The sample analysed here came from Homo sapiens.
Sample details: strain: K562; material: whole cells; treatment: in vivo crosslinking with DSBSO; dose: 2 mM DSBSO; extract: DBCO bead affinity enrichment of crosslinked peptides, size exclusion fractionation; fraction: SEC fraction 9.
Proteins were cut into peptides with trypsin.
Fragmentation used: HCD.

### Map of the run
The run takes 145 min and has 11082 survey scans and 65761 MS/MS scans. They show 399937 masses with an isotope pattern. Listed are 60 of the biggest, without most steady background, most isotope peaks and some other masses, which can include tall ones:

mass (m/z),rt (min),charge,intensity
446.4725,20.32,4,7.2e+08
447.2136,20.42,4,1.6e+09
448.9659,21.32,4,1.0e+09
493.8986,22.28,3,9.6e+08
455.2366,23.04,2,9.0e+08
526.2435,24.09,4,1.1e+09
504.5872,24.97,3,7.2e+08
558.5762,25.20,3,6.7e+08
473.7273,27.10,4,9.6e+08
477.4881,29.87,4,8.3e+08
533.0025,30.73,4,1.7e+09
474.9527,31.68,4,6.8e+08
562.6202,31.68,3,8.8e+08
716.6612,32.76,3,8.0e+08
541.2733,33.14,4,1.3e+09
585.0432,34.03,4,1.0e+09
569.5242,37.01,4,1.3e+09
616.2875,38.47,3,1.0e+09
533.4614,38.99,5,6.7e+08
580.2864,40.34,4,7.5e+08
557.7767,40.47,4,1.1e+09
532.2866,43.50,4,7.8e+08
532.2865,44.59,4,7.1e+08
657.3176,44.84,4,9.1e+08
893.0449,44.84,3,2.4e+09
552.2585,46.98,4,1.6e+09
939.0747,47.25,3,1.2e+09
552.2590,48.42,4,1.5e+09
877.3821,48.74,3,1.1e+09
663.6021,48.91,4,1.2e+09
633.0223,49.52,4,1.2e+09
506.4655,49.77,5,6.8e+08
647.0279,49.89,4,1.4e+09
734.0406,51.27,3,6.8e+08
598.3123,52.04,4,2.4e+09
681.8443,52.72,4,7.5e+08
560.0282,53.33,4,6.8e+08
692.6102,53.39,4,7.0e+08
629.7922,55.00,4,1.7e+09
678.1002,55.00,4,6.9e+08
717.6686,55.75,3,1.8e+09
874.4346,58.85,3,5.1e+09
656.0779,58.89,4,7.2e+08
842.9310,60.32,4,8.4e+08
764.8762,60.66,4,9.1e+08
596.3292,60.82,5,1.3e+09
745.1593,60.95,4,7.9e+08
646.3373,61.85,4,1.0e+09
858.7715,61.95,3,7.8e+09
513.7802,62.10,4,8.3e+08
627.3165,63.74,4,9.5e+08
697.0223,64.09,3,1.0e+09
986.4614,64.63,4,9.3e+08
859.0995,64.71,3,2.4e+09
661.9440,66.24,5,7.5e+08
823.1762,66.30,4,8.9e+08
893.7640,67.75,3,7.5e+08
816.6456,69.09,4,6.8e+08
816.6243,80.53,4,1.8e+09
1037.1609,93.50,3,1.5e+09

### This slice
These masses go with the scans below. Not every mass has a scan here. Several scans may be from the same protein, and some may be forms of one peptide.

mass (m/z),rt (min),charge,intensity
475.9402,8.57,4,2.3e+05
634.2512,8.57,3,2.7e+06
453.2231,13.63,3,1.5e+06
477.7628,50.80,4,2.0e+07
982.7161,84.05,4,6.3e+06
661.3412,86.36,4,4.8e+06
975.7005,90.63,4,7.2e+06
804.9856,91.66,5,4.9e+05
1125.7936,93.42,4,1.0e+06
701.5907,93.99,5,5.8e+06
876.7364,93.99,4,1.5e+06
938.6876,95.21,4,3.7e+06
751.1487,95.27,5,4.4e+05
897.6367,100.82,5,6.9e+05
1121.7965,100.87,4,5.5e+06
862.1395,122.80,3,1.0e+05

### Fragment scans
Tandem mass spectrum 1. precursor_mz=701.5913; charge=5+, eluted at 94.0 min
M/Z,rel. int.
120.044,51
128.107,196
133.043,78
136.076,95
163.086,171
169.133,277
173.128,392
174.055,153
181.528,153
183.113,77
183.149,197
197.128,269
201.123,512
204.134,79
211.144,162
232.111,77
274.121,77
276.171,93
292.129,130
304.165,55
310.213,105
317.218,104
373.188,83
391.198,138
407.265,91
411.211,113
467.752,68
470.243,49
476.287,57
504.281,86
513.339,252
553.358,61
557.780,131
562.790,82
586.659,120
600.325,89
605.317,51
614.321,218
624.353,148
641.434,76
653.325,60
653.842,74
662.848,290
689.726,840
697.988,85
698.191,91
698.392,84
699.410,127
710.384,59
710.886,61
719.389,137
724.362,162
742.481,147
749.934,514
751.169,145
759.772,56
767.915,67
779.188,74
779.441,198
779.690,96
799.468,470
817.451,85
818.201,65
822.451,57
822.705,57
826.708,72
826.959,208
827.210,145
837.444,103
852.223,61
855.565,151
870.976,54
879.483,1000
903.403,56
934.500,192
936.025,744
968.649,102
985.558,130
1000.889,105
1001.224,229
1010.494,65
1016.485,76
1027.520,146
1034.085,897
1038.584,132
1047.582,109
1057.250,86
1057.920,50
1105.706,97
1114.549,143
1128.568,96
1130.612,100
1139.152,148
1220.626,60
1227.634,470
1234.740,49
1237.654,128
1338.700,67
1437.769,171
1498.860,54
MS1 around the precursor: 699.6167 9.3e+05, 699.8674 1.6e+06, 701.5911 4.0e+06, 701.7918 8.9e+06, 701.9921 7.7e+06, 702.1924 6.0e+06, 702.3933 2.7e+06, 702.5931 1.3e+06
Leading candidate: VTW[Trp->Kynurenin]LAETTHALPIPVIC[Carbamidomethyl]VTYEHLITKPVLGK
Assignment confidence: highly likely, 90%
Ions assigned: y15^2 = 879.483 | y18^2 = 1034.085 | y18^3 = 689.726 | y16^2 = 936.025 | y13^2 = 749.934 | b2 = 201.123 | y14^2 = 799.468 | b11 = 1227.634 | a2 = 173.128 | b12^2 = 662.848 | int(PV-CO) = 169.133 | int(PV) = 197.128 | y5 = 513.339 | y27^3+i = 1001.224 | b11^2 = 614.321 | int(LP-CO) = 183.149 | b13 = 1437.769 | int(LP) = 211.144 | y8 = 855.565 | y16^3 = 624.353 | y20^2 = 1139.152 | y7 = 742.481 | b10 = 1114.549 | b3 = 391.198 | b13^2 = 719.389 | y28^3 = 1038.584 | b10^2 = 557.780 | int(TW[Trp->Kynurenin]) = 292.129 | y17^2 = 985.558 | y12^2 = 699.410 | y15^3 = 586.659 | int(IPV) = 310.213 | y27^3 = 1000.889 | y3 = 317.218 | y9 = 968.649 | y10 = 1105.706 | imm(Y) = 136.076 | int(W[Trp->Kynurenin]L-CO) = 276.171 | prec-NH3^5 = 698.191 | int(PIPV) = 407.265 | b4 = 504.281 | b15^2 = 817.451 | prec-H2O^5 = 697.988 | prec-NH3^5+i = 698.392 | b3-H2O = 373.188 | y2 = 204.134 | imm(C(cam)) = 133.043 | int(IC[Carbamidomethyl]) = 274.121 | b2-H2O = 183.113 | y6 = 641.434 | b12-H2O^2 = 653.842 | b14^2 = 767.915 | y10^2 = 553.358 | b13-H2O^2+i = 710.886 | b13-H2O^2 = 710.384 | a4 = 476.287 | y20^3 = 759.772 | int(W[Trp->Kynurenin]L) = 304.165 | y13 = 1498.860 | y15-NH3^2 = 870.976 | b11-H2O^2 = 605.317 | int(PVIC[Carbamidomethyl]) = 470.243 | y11 = 1234.740

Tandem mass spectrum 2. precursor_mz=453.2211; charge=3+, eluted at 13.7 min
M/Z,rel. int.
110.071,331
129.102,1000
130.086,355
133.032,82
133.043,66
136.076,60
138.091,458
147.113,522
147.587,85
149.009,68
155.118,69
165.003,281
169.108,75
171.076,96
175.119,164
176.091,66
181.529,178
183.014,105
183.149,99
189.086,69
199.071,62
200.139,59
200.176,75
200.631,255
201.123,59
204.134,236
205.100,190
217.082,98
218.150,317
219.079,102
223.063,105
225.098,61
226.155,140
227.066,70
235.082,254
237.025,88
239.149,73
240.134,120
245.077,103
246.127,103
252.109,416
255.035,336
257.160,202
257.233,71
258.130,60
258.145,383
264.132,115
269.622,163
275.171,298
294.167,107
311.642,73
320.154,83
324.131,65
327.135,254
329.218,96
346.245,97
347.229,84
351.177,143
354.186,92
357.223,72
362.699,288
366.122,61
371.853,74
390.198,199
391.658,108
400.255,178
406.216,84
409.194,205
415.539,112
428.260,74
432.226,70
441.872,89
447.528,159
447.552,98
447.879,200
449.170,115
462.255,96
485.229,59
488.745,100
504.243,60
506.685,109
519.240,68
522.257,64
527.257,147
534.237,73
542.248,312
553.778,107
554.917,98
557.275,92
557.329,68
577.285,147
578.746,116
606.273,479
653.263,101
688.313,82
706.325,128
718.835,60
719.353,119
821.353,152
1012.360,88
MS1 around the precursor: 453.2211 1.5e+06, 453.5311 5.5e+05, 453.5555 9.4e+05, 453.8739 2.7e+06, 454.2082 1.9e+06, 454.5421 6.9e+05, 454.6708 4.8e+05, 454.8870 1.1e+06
Leading candidate: NHVKC[Carbamidomethyl]ISEDQK
Assignment confidence: almost certain, 99%
Ions assigned: y1-H2O = 129.102 | y1 = 147.113 | y5 = 606.273 | y2^2 = 138.091 | b2 = 252.109 | y2-NH3 = 258.145 | y1-NH3 = 130.086 | imm(H) = 110.071 | b9^2 = 542.248 | y2 = 275.171 | b2-NH3 = 235.082 | y2-H2O = 257.160 | y3 = 390.198 | b3 = 351.177 | y6 = 719.353 | y9^2 = 553.778 | b5^2 = 320.154 | b5-NH3^2 = 311.642 | y4 = 519.240 | imm(C(cam)) = 133.043 | b3^2 = 176.091 | y8^2 = 504.243

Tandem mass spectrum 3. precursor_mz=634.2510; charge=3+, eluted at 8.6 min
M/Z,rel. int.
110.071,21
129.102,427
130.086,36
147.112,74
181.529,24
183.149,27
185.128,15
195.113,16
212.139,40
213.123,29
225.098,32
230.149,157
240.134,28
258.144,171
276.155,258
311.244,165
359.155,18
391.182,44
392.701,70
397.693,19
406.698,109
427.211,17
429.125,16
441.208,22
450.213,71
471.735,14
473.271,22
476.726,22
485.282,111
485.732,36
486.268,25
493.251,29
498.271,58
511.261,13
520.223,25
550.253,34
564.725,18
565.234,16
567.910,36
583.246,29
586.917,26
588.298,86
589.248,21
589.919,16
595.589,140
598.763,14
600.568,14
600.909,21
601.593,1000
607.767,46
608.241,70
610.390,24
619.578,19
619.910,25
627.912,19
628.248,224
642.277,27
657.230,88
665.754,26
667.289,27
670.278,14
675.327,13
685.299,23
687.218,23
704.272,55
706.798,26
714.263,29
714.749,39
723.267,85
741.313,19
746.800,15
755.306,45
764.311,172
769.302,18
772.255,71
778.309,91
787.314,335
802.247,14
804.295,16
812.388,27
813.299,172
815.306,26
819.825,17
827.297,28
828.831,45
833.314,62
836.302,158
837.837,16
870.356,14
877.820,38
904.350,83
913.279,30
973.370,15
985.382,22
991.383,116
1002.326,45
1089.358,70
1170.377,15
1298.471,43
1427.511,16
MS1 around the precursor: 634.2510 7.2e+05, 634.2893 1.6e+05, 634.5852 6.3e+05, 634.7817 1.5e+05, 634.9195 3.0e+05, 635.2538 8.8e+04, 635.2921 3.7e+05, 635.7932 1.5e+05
Leading candidate: TKKDDSHSAEDS[Phospho]EDEK
Assignment confidence: almost certain, 99%
Ions assigned: prec-H3PO4^3 = 601.593 | y1-H2O = 129.102 | y14-H3PO4^2 = 787.314 | y2 = 276.155 | prec-H2O^3 = 628.248 | b14-H3PO4^2 = 764.311 | b14^2 = 813.299 | y2-H2O = 258.144 | y14^2 = 836.302 | b2 = 230.149 | y9-H3PO4 = 991.383 | b7^2 = 406.698 | y11^2 = 657.230 | b5 = 588.298 | y13-H3PO4^2 = 723.267 | y8-H3PO4 = 904.350 | y1 = 147.112 | b8^2 = 450.213 | y13^2 = 772.255 | y9 = 1089.358 | y11-H3PO4^2 = 608.241 | y7-H3PO4 = 833.314 | y6-H3PO4 = 704.272 | b11^2 = 607.767 | y8 = 1002.326 | b15-H3PO4^2 = 828.831 | y3 = 391.182 | b2-H2O = 212.139 | y12^2 = 714.749 | b15^2 = 877.820 | y1-NH3 = 130.086 | b9^2 = 485.732 | b10^2 = 550.253 | int(SH) = 225.098 | y7-H2O = 913.279 | b2-NH3 = 213.123 | y14-H2O^2 = 827.297 | b12-H3PO4^2 = 642.277 | b7 = 812.388 | b13-H3PO4^2 = 706.798 | y12-H3PO4^2 = 665.754 | y4 = 520.223 | y5 = 687.218 | b9-H2O^2 = 476.726 | b8-H2O^2 = 441.208 | b4 = 473.271 | y5-H3PO4 = 589.248 | imm(H) = 110.071 | b7-H2O^2 = 397.693 | y10-H3PO4^2 = 564.725 | int(KDD) = 359.155 | b14-H2O^2 = 804.295 | y6 = 802.247 | b11-H2O^2 = 598.763 | y15^3 = 600.568 | b6 = 675.327

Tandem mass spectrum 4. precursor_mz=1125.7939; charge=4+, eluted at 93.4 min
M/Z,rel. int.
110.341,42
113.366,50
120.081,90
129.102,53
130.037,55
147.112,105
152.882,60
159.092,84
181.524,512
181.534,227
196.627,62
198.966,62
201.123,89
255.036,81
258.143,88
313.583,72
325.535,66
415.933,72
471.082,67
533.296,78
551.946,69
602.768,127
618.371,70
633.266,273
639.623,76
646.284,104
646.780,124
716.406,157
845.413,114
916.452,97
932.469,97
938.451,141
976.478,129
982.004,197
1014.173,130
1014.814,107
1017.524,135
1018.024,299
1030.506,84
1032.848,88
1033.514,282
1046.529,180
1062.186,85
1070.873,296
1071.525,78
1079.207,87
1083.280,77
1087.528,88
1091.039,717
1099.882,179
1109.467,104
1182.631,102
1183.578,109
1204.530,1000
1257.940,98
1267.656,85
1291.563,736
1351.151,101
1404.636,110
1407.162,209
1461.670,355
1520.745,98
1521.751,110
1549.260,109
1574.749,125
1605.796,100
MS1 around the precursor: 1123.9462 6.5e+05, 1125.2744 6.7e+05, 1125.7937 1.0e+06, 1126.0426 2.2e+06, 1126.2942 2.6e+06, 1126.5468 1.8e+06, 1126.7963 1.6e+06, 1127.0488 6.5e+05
Leading candidate: YIC[Carbamidomethyl]PHAPVRPVTLNMNVAM[Oxidation]PSWFDIIGLSPDSQEDESGIK
Assignment confidence: highly likely, 90%
Ions assigned: y11 = 1204.530 | y12 = 1291.563 | b19^2 = 1091.039 | y14 = 1461.670 | b18^2+i = 1018.024 | int(PSWFD) = 633.266 | b24^2 = 1407.162 | b17^2 = 982.004 | b8 = 938.451 | b18^2 = 1017.524 | y11^2 = 602.768 | y15 = 1574.749 | y12^2+i = 646.780 | y13 = 1404.636 | y1 = 147.112 | y12^2 = 646.284 | b16^2 = 932.469 | imm(F) = 120.081 | int(VT) = 201.123 | b27^3 = 1032.848 | y5-H2O^2 = 258.143 | imm(W) = 159.092 | y5 = 533.296 | y1-H2O = 129.102

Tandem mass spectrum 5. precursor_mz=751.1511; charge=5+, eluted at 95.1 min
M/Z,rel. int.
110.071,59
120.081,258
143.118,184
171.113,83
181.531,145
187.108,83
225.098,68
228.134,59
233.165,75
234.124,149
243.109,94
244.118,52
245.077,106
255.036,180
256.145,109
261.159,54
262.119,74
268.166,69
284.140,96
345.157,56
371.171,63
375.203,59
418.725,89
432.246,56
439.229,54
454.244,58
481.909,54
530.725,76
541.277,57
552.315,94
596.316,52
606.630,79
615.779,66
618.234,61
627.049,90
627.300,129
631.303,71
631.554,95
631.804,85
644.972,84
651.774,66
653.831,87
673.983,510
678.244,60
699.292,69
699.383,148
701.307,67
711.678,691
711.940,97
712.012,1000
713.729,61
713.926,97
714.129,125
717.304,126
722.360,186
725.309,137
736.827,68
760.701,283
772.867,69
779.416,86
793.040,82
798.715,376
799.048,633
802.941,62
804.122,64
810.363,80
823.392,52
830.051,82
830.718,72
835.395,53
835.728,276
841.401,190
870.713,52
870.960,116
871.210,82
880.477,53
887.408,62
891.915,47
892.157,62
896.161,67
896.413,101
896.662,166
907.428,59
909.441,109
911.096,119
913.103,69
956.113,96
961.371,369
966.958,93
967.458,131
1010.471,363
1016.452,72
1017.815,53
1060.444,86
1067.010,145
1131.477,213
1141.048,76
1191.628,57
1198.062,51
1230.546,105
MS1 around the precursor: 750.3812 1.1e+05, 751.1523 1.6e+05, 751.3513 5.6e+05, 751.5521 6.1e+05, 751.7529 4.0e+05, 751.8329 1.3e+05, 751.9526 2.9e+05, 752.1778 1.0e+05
Leading candidate: GLPWSC[Carbamidomethyl]SVEDVQNFLSDC[Carbamidomethyl]TIHDGAAGVHFIYTR
Assignment confidence: almost certain, 99%
Ions assigned: y19^3+i = 712.012 | y19^3 = 711.678 | y21^3+i = 799.048 | y18^3 = 673.983 | y21^3 = 798.715 | y18^2 = 1010.471 | y20^3 = 760.701 | imm(F) = 120.081 | b10 = 1131.477 | y22^3 = 841.401 | y13^2 = 722.360 | a2 = 143.118 | int(NF-CO) = 234.124 | y5 = 699.383 | y19^2 = 1067.010 | y17^2+i = 967.458 | int(PWSC[Carbamidomethyl]SV) = 717.304 | y16^2 = 909.441 | int(PW-CO) = 256.145 | int(ED) = 245.077 | b11 = 1230.546 | int(PW) = 284.140 | int(QN) = 243.109 | y4 = 552.315 | y17^2 = 966.958 | y6^2 = 418.725 | y12^2 = 653.831 | y17^3 = 644.972 | b2 = 171.113 | int(SV) = 187.108 | y16^3 = 606.630 | int(FL-CO) = 233.165 | int(NF) = 262.119 | b9 = 1016.452 | b3 = 268.166 | b6 = 701.307 | int(PWS) = 371.171 | b8 = 887.408 | int(PWSC[Carbamidomethyl]S) = 618.234 | imm(H) = 110.071 | int(NFL) = 375.203 | int(VQ) = 228.134 | b4 = 454.244 | y11 = 1191.628 | b5 = 541.277 | int(FL) = 261.159 | y13^3 = 481.909 | y3 = 439.229 | y27^3 = 1017.815 | y11^2 = 596.316

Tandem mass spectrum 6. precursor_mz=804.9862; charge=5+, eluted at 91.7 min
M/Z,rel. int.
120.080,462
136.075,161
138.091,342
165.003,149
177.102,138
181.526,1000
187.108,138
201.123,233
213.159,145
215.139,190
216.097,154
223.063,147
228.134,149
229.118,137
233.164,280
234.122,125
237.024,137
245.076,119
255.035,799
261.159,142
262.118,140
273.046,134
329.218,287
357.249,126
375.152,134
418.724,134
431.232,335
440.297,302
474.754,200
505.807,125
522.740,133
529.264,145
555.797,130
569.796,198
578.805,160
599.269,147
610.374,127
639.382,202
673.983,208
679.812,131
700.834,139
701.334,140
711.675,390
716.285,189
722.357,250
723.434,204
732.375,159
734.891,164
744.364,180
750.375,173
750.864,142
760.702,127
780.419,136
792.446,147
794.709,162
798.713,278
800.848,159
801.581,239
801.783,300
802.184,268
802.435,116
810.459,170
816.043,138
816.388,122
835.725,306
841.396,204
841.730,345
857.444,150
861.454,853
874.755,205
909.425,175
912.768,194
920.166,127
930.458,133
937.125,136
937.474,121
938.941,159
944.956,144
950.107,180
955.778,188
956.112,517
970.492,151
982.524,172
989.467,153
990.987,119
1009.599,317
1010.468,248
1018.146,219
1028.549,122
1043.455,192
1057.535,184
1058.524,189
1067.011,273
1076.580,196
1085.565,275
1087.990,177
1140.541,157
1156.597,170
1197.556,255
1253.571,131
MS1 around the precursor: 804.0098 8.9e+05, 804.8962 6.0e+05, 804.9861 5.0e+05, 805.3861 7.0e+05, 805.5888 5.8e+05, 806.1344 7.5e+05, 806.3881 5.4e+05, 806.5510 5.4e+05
Relative to scan 5, this peptide measures about 269.18 Da heavier. Shared peaks include that scan's y16^2, y18^2, y18^3, y19^2, y19^3, y20^3, y21^3 and y22^3. Moved by the same mass: scan 5's b2 to 440.297 (b4 here), b4 to 723.434 (b6 here), b5 to 810.459 (b7 here), b6 to 970.492 (b8 here), b8 to 1156.597 (b10 here).
Leading candidate: LRGLPWSC[Carbamidomethyl]SVEDVQNFLSDC[Carbamidomethyl]TIHDGAAGVHFIYTR
Assignment confidence: highly likely, 90%
Ions assigned: y25^3+i = 956.112 | imm(F) = 120.080 | y19^3 = 711.675 | y22^3+i = 841.730 | b4 = 440.297 | prec-NH3^5+i = 801.783 | y21^3 = 798.713 | y19^2 = 1067.011 | y21^2 = 1197.556 | y13^2 = 722.357 | y18^2 = 1010.468 | prec-NH3^5 = 801.581 | y18^3 = 673.983 | y22^3 = 841.396 | b6 = 723.434 | b10-H2O^2 = 569.796 | y24^3 = 912.768 | y25^3 = 955.778 | b9 = 1057.535 | y16^2 = 909.425 | b13^2 = 750.375 | b10 = 1156.597 | b7 = 810.459 | imm(Y) = 136.075 | b10^2 = 578.805 | y20^2 = 1140.541 | b8 = 970.492 | int(AGV) = 228.134 | b7-H2O = 792.446 | b9^2 = 529.264 | b16^2 = 944.956 | b12^2+i = 701.334 | b12^2 = 700.834 | y6^2 = 418.724 | y20^3 = 760.702

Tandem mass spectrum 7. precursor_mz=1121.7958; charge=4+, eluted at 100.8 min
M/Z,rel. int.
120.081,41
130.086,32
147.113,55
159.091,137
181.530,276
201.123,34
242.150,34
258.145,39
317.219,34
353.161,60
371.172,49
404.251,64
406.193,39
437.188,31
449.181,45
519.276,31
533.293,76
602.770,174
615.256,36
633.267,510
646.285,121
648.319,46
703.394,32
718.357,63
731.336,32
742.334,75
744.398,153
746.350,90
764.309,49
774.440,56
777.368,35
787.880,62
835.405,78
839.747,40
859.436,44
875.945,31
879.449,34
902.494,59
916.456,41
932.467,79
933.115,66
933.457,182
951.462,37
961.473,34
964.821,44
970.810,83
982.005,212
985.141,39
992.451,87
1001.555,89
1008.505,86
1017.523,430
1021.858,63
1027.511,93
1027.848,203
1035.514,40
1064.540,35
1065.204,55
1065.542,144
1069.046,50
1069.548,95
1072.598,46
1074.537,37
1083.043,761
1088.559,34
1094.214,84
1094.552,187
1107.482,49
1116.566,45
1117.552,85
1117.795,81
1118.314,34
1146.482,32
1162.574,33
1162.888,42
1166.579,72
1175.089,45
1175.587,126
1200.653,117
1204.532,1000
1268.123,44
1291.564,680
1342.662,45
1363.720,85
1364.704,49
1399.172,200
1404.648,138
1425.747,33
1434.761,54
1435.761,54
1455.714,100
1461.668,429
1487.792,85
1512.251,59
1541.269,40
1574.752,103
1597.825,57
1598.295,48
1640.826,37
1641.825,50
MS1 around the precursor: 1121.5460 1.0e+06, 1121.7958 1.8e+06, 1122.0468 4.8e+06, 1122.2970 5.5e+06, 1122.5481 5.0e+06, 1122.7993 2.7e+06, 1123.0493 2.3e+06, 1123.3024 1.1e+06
Compared with scan 4, the neutral mass is about 15.99 Da lighter. Shared peaks include that scan's y5, y11, y11^2, y12, y12^2, y13, y14 and y15. Moved by the same mass, divided by the ion's charge: scan 4's b19^2 to 1083.043, b24^2 to 1399.172, b27^3 to 1027.511.
Leading candidate: YIC[Carbamidomethyl]PHAPVRPVTLNMNVAMPSWFDIIGLSPDSQEDESGIK
Assignment confidence: almost certain, 99%
Ions assigned: y11 = 1204.532 | b19^2 = 1083.043 | y12 = 1291.564 | int(PSWFD) = 633.267 | b18^2 = 1017.523 | y14 = 1461.668 | b17^2 = 982.005 | b27^3+i = 1027.848 | b24^2 = 1399.172 | b9 = 1094.552 | b24^3+i = 933.457 | y11^2 = 602.770 | b13-NH3^2 = 744.398 | b28^3+i = 1065.542 | y13 = 1404.648 | imm(W) = 159.091 | y12^2 = 646.285 | y15 = 1574.752 | b25^2 = 1455.714 | b27^3 = 1027.511 | int(PSWFDI) = 746.350 | y9 = 992.451 | b26^3 = 1008.505 | b13-NH3 = 1487.792 | b29^3 = 1094.214 | b25^3 = 970.810 | b16^2 = 932.467 | y5 = 533.293 | b6 = 742.334 | b21-NH3^2 = 1166.579 | b24^3 = 933.115 | y4 = 404.251 | y15^2 = 787.880 | b26^2 = 1512.251 | b28^3 = 1065.204 | y1 = 147.113 | int(IC[Carbamidomethyl]P) = 371.172 | y10 = 1107.482 | y6 = 648.319 | int(WFD) = 449.181 | b21^2 = 1175.089 | b22^2 = 1268.123 | imm(F) = 120.081 | y5-H2O^2 = 258.145 | b19-NH3^2 = 1074.537 | b29^2 = 1640.826 | y7 = 777.368 | int(VT) = 201.123 | y3 = 317.219 | y1-NH3 = 130.086 | y14^2 = 731.336 | b3 = 437.188

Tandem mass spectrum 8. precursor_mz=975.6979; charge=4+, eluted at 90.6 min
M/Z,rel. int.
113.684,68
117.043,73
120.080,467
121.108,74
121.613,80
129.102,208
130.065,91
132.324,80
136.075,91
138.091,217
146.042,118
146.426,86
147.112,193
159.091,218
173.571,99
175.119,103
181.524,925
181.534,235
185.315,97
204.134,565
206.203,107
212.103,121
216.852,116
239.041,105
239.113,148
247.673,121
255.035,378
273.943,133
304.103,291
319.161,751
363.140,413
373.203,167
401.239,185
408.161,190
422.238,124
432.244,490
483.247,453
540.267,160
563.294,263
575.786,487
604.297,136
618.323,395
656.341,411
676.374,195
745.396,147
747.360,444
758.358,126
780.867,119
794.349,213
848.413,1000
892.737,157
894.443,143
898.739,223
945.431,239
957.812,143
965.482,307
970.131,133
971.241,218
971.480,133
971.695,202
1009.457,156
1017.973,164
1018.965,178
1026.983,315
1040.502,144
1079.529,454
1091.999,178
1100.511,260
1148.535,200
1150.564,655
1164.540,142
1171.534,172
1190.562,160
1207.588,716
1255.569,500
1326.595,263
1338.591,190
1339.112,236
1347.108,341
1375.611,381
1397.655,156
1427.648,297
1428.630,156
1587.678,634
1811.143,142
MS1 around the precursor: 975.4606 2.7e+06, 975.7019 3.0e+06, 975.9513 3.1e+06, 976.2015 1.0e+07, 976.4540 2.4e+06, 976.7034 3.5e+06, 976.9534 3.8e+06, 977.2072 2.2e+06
Leading candidate: KHTGS[Phospho]GILS[Phospho]MANAGPNTNGSQFFIC[Carbamidomethyl]TAKTEWLDGK with an M+1 precursor
Assignment confidence: less likely, 15%
Lower-ranked matches: KHT[Phospho]GS[Phospho]GILSMANAGPNTNGSQFFIC[Carbamidomethyl]TAKTEWLDGK with an M+1 precursor, less likely, 10%; KHT[Phospho]GSGILS[Phospho]MANAGPNTNGSQFFIC[Carbamidomethyl]TAKTEWLDGK with an M+1 precursor, less likely, 10%; something else, more likely than not, 65%
The peaks do not settle the modification site.
Ions assigned, assuming the first: y7 = 848.413 | y3 = 319.161 | y2 = 204.134 | y4 = 432.244 | imm(F) = 120.080 | y6 = 747.360 | y5 = 618.323 | imm(W) = 159.091 | y1-H2O = 129.102 | y1 = 147.112

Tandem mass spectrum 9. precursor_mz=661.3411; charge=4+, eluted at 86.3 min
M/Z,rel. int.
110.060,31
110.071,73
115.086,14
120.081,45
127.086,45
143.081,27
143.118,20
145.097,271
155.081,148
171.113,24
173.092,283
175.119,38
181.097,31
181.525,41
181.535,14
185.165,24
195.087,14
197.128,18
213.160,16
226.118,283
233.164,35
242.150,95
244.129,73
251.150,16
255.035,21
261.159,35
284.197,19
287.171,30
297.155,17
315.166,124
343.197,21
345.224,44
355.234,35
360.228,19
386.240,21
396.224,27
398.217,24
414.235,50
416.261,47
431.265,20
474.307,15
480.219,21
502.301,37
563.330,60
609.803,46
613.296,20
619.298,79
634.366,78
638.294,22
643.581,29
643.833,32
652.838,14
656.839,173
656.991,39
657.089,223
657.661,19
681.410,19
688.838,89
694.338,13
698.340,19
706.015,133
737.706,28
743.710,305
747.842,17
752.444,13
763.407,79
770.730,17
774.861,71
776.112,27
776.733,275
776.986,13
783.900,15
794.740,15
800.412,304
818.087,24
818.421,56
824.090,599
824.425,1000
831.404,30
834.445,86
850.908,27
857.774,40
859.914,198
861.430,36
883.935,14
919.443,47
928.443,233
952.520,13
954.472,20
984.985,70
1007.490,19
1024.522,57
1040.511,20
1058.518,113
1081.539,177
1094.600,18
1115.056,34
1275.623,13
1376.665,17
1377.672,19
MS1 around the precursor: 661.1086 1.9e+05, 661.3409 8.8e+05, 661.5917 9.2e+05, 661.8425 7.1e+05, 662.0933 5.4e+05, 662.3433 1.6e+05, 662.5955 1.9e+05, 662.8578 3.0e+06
Leading candidate: ATAAVIFLHGLGDTGHGW[Trp->Kynurenin]AEAFAGIR
Assignment confidence: highly likely, 90%
Ions assigned: y24^3+i = 824.425 | y24^3 = 824.090 | y21^3 = 743.710 | y23^3 = 800.412 | b3-H2O = 226.118 | b2 = 173.092 | y22^3 = 776.733 | a2 = 145.097 | y18^2 = 928.443 | prec-NH3^4 = 657.089 | y17^2 = 859.914 | y10 = 1081.539 | prec-H2O^4 = 656.839 | b2-H2O = 155.081 | y20^3 = 706.015 | b4 = 315.166 | y20^2 = 1058.518 | int(AAV) = 242.150 | y13^2 = 688.838 | y8 = 834.445 | y7 = 763.407 | y18^3 = 619.298 | y6 = 634.366 | b3 = 244.129 | imm(H) = 110.071 | y15^2 = 774.861 | y19^2 = 984.985 | y5 = 563.330 | y9 = 1024.522 | b5 = 414.235 | y4 = 416.261 | y18-H2O^2 = 919.443 | y11^2 = 609.803 | imm(F) = 120.081 | y3 = 345.224 | y25^3 = 857.774 | y19^3 = 656.991 | y1 = 175.119 | int(IF-CO) = 233.164 | int(AAVI) = 355.234 | int(IF) = 261.159 | y21^2 = 1115.056 | y25^4+i = 643.833 | a4 = 287.171 | y16^2 = 831.404 | y25^4 = 643.581 | b5-H2O = 396.224 | y17-H2O^2 = 850.908 | int(AA) = 143.081 | int(FLH) = 398.217 | int(VI-CO) = 185.165 | int(AV) = 171.113 | a5 = 386.240 | int(TAAV) = 343.197 | b21^2 = 1040.511 | int(AV-CO) = 143.118 | int(AVIF) = 431.265 | int(VIF) = 360.228 | y13+i = 1377.672 | y9-NH3 = 1007.490 | int(AVI) = 284.197 | y13 = 1376.665 | b4-H2O = 297.155 | int(LH) = 251.150 | int(VI) = 213.160 | int(HG) = 195.087 | int(AA-CO) = 115.086 | y12 = 1275.623

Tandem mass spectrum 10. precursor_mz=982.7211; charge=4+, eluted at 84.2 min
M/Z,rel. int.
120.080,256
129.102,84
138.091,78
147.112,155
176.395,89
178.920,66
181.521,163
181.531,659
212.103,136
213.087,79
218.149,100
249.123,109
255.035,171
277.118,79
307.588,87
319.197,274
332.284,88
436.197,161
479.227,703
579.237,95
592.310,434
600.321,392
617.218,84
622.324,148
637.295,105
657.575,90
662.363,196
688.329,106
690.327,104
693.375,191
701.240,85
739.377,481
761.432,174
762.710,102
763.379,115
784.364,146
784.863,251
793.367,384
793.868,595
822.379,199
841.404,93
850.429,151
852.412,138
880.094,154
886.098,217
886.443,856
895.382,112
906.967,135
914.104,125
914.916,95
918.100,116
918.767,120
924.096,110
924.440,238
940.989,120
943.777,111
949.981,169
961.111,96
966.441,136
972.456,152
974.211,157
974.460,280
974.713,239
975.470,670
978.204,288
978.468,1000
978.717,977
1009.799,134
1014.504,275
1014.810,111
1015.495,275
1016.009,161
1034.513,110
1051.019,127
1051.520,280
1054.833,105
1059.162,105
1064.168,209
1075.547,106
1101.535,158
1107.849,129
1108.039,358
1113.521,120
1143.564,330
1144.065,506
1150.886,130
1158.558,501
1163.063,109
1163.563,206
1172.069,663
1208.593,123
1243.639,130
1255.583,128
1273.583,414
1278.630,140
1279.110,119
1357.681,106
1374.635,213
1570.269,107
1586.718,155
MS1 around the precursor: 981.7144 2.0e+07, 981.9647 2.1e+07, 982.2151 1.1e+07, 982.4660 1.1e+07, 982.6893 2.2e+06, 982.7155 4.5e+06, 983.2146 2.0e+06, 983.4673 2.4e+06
Leading candidate: FEDENFILKHTGPGILSMANAGPNTNGSQFFIC[Carbamidomethyl]TAK with an M+1 precursor
Assignment confidence: highly likely, 90%
Ions assigned: y7 = 886.443 | y4 = 479.227 | b22^2 = 1172.069 | b21^2+i = 1144.065 | y10 = 1158.558 | y6 = 739.377 | y5 = 592.310 | b20^2 = 1108.039 | b21^2 = 1143.564 | b19^2+i = 1051.520 | b18^2 = 1015.495 | y8 = 1014.504 | y3 = 319.197 | imm(F) = 120.080 | b14-NH3^2 = 784.863 | b22-NH3^2 = 1163.563 | b17^2 = 949.981 | y9 = 1101.535 | y1 = 147.112 | y14-NH3^2 = 784.364 | int(GPG) = 212.103 | y11-NH3 = 1255.583 | b19^2 = 1051.019 | b7 = 895.382 | b22-H2O^2 = 1163.063 | a2 = 249.123 | b21^3 = 762.710 | y2 = 218.149 | b15-NH3^2 = 841.404 | y1-H2O = 129.102 | b5-H2O = 617.218 | b2 = 277.118

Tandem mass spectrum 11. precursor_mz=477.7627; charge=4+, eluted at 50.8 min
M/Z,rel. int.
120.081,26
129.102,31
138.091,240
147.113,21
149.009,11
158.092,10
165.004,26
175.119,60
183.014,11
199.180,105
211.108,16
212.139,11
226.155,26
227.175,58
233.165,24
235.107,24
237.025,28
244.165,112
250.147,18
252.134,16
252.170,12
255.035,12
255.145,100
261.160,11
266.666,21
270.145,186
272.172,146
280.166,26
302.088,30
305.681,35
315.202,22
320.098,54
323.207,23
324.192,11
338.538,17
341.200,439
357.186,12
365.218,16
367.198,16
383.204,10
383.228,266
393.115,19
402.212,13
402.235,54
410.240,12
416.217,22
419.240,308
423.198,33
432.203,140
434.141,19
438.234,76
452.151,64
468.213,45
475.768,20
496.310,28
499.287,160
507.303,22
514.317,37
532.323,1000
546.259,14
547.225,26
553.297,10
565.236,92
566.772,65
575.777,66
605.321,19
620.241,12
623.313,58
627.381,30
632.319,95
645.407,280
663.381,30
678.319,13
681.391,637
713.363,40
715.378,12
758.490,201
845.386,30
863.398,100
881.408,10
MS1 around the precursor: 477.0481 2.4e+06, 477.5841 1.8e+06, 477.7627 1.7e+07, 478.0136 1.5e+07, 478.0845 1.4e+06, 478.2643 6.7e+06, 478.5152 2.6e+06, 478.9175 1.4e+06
Leading candidate: ELGLYQLAM[Oxidation]DIIIMIR
Assignment confidence: highly likely, 90%
Ions assigned: y4 = 532.323 | y3 = 419.240 | y5 = 645.407 | y6 = 758.490 | y1 = 175.119 | y4-H2O = 514.317 | y5^2 = 323.207 | y4^2 = 266.666 | y3-NH3 = 402.212 | y1-NH3 = 158.092

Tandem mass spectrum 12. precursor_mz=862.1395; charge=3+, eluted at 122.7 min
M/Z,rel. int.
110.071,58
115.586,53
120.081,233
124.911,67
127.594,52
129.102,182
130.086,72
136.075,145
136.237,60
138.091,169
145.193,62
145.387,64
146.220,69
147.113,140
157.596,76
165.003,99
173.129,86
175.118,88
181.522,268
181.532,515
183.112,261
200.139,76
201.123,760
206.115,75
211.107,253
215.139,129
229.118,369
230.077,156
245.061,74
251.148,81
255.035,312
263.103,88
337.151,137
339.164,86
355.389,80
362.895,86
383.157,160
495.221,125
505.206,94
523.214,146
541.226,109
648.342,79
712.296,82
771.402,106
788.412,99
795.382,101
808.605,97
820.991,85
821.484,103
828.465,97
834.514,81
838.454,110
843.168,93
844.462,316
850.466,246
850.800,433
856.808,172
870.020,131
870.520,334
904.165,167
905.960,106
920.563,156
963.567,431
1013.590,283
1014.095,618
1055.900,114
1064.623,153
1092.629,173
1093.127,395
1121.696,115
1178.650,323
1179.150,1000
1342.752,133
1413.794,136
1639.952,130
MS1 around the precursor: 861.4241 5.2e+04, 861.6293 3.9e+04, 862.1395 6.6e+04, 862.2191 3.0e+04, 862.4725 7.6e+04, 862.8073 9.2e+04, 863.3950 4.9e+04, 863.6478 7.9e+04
Leading candidate: EVGDGTTSVVIIAAELLKNADELVK
Assignment confidence: highly likely, 90%
Ions assigned: a2 = 201.123 | y19^2+i = 1014.095 | y21^2+i = 1093.127 | b2 = 229.118 | y23^2 = 1178.650 | y19^2 = 1013.590 | b2-H2O = 211.107 | y1-H2O = 129.102 | y21^2 = 1092.629 | b4-H2O = 383.157 | int(GDG) = 230.077 | y1 = 147.113 | y13 = 1413.794 | y12 = 1342.752 | y16^2 = 870.020 | y15 = 1639.952 | b6-H2O = 541.226 | y7 = 788.412 | y1-NH3 = 130.086

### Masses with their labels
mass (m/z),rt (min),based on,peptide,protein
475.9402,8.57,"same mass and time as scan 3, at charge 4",TKKDDSHSAEDS[Phospho]EDEK,NUCKS1
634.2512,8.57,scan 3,TKKDDSHSAEDS[Phospho]EDEK,NUCKS1
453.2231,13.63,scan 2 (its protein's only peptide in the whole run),NHVKC[Carbamidomethyl]ISEDQK,LYAR (rests on one peptide)
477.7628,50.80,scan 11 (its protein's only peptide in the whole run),ELGLYQLAM[Oxidation]DIIIMIR,CNBD2 (rests on one peptide)
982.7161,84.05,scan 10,FEDENFILKHTGPGILSMANAGPNTNGSQFFIC[Carbamidomethyl]TAK with an M+1 precursor,PPIA
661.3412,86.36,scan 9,ATAAVIFLHGLGDTGHGW[Trp->Kynurenin]AEAFAGIR,LYPLA1
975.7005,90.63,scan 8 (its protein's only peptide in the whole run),KHTGS[Phospho]GILS[Phospho]MANAGPNTNGSQFFIC[Carbamidomethyl]TAKTEWLDGK with an M+1 precursor (only a guess),"PPIAL4G (or a close relative), if the peptide is right (rests on one peptide)"
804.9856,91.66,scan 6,LRGLPWSC[Carbamidomethyl]SVEDVQNFLSDC[Carbamidomethyl]TIHDGAAGVHFIYTR,HNRNPF
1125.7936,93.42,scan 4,YIC[Carbamidomethyl]PHAPVRPVTLNMNVAM[Oxidation]PSWFDIIGLSPDSQEDESGIK,LYPLA1
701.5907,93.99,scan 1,VTW[Trp->Kynurenin]LAETTHALPIPVIC[Carbamidomethyl]VTYEHLITKPVLGK,EPRS1
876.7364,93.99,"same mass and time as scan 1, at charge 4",VTW[Trp->Kynurenin]LAETTHALPIPVIC[Carbamidomethyl]VTYEHLITKPVLGK,EPRS1
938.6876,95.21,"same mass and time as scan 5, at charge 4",GLPWSC[Carbamidomethyl]SVEDVQNFLSDC[Carbamidomethyl]TIHDGAAGVHFIYTR,HNRNPF
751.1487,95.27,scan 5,GLPWSC[Carbamidomethyl]SVEDVQNFLSDC[Carbamidomethyl]TIHDGAAGVHFIYTR,HNRNPF
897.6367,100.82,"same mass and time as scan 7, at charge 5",YIC[Carbamidomethyl]PHAPVRPVTLNMNVAMPSWFDIIGLSPDSQEDESGIK,LYPLA1
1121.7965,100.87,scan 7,YIC[Carbamidomethyl]PHAPVRPVTLNMNVAMPSWFDIIGLSPDSQEDESGIK,LYPLA1
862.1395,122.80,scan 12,EVGDGTTSVVIIAAELLKNADELVK,TCP1

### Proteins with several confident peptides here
- Scans 4, 7 and 9: 2 peptides of Acyl-protein thioesterase 1 (LYPLA1, O75608). These scans cover residues 20-45 and 51-90 of its 230 residues.
- Scans 5 and 6: 2 peptides of Heterogeneous nuclear ribonucleoprotein F (HNRNPF, P52597). These scans cover residues 15-49 of its 415 residues.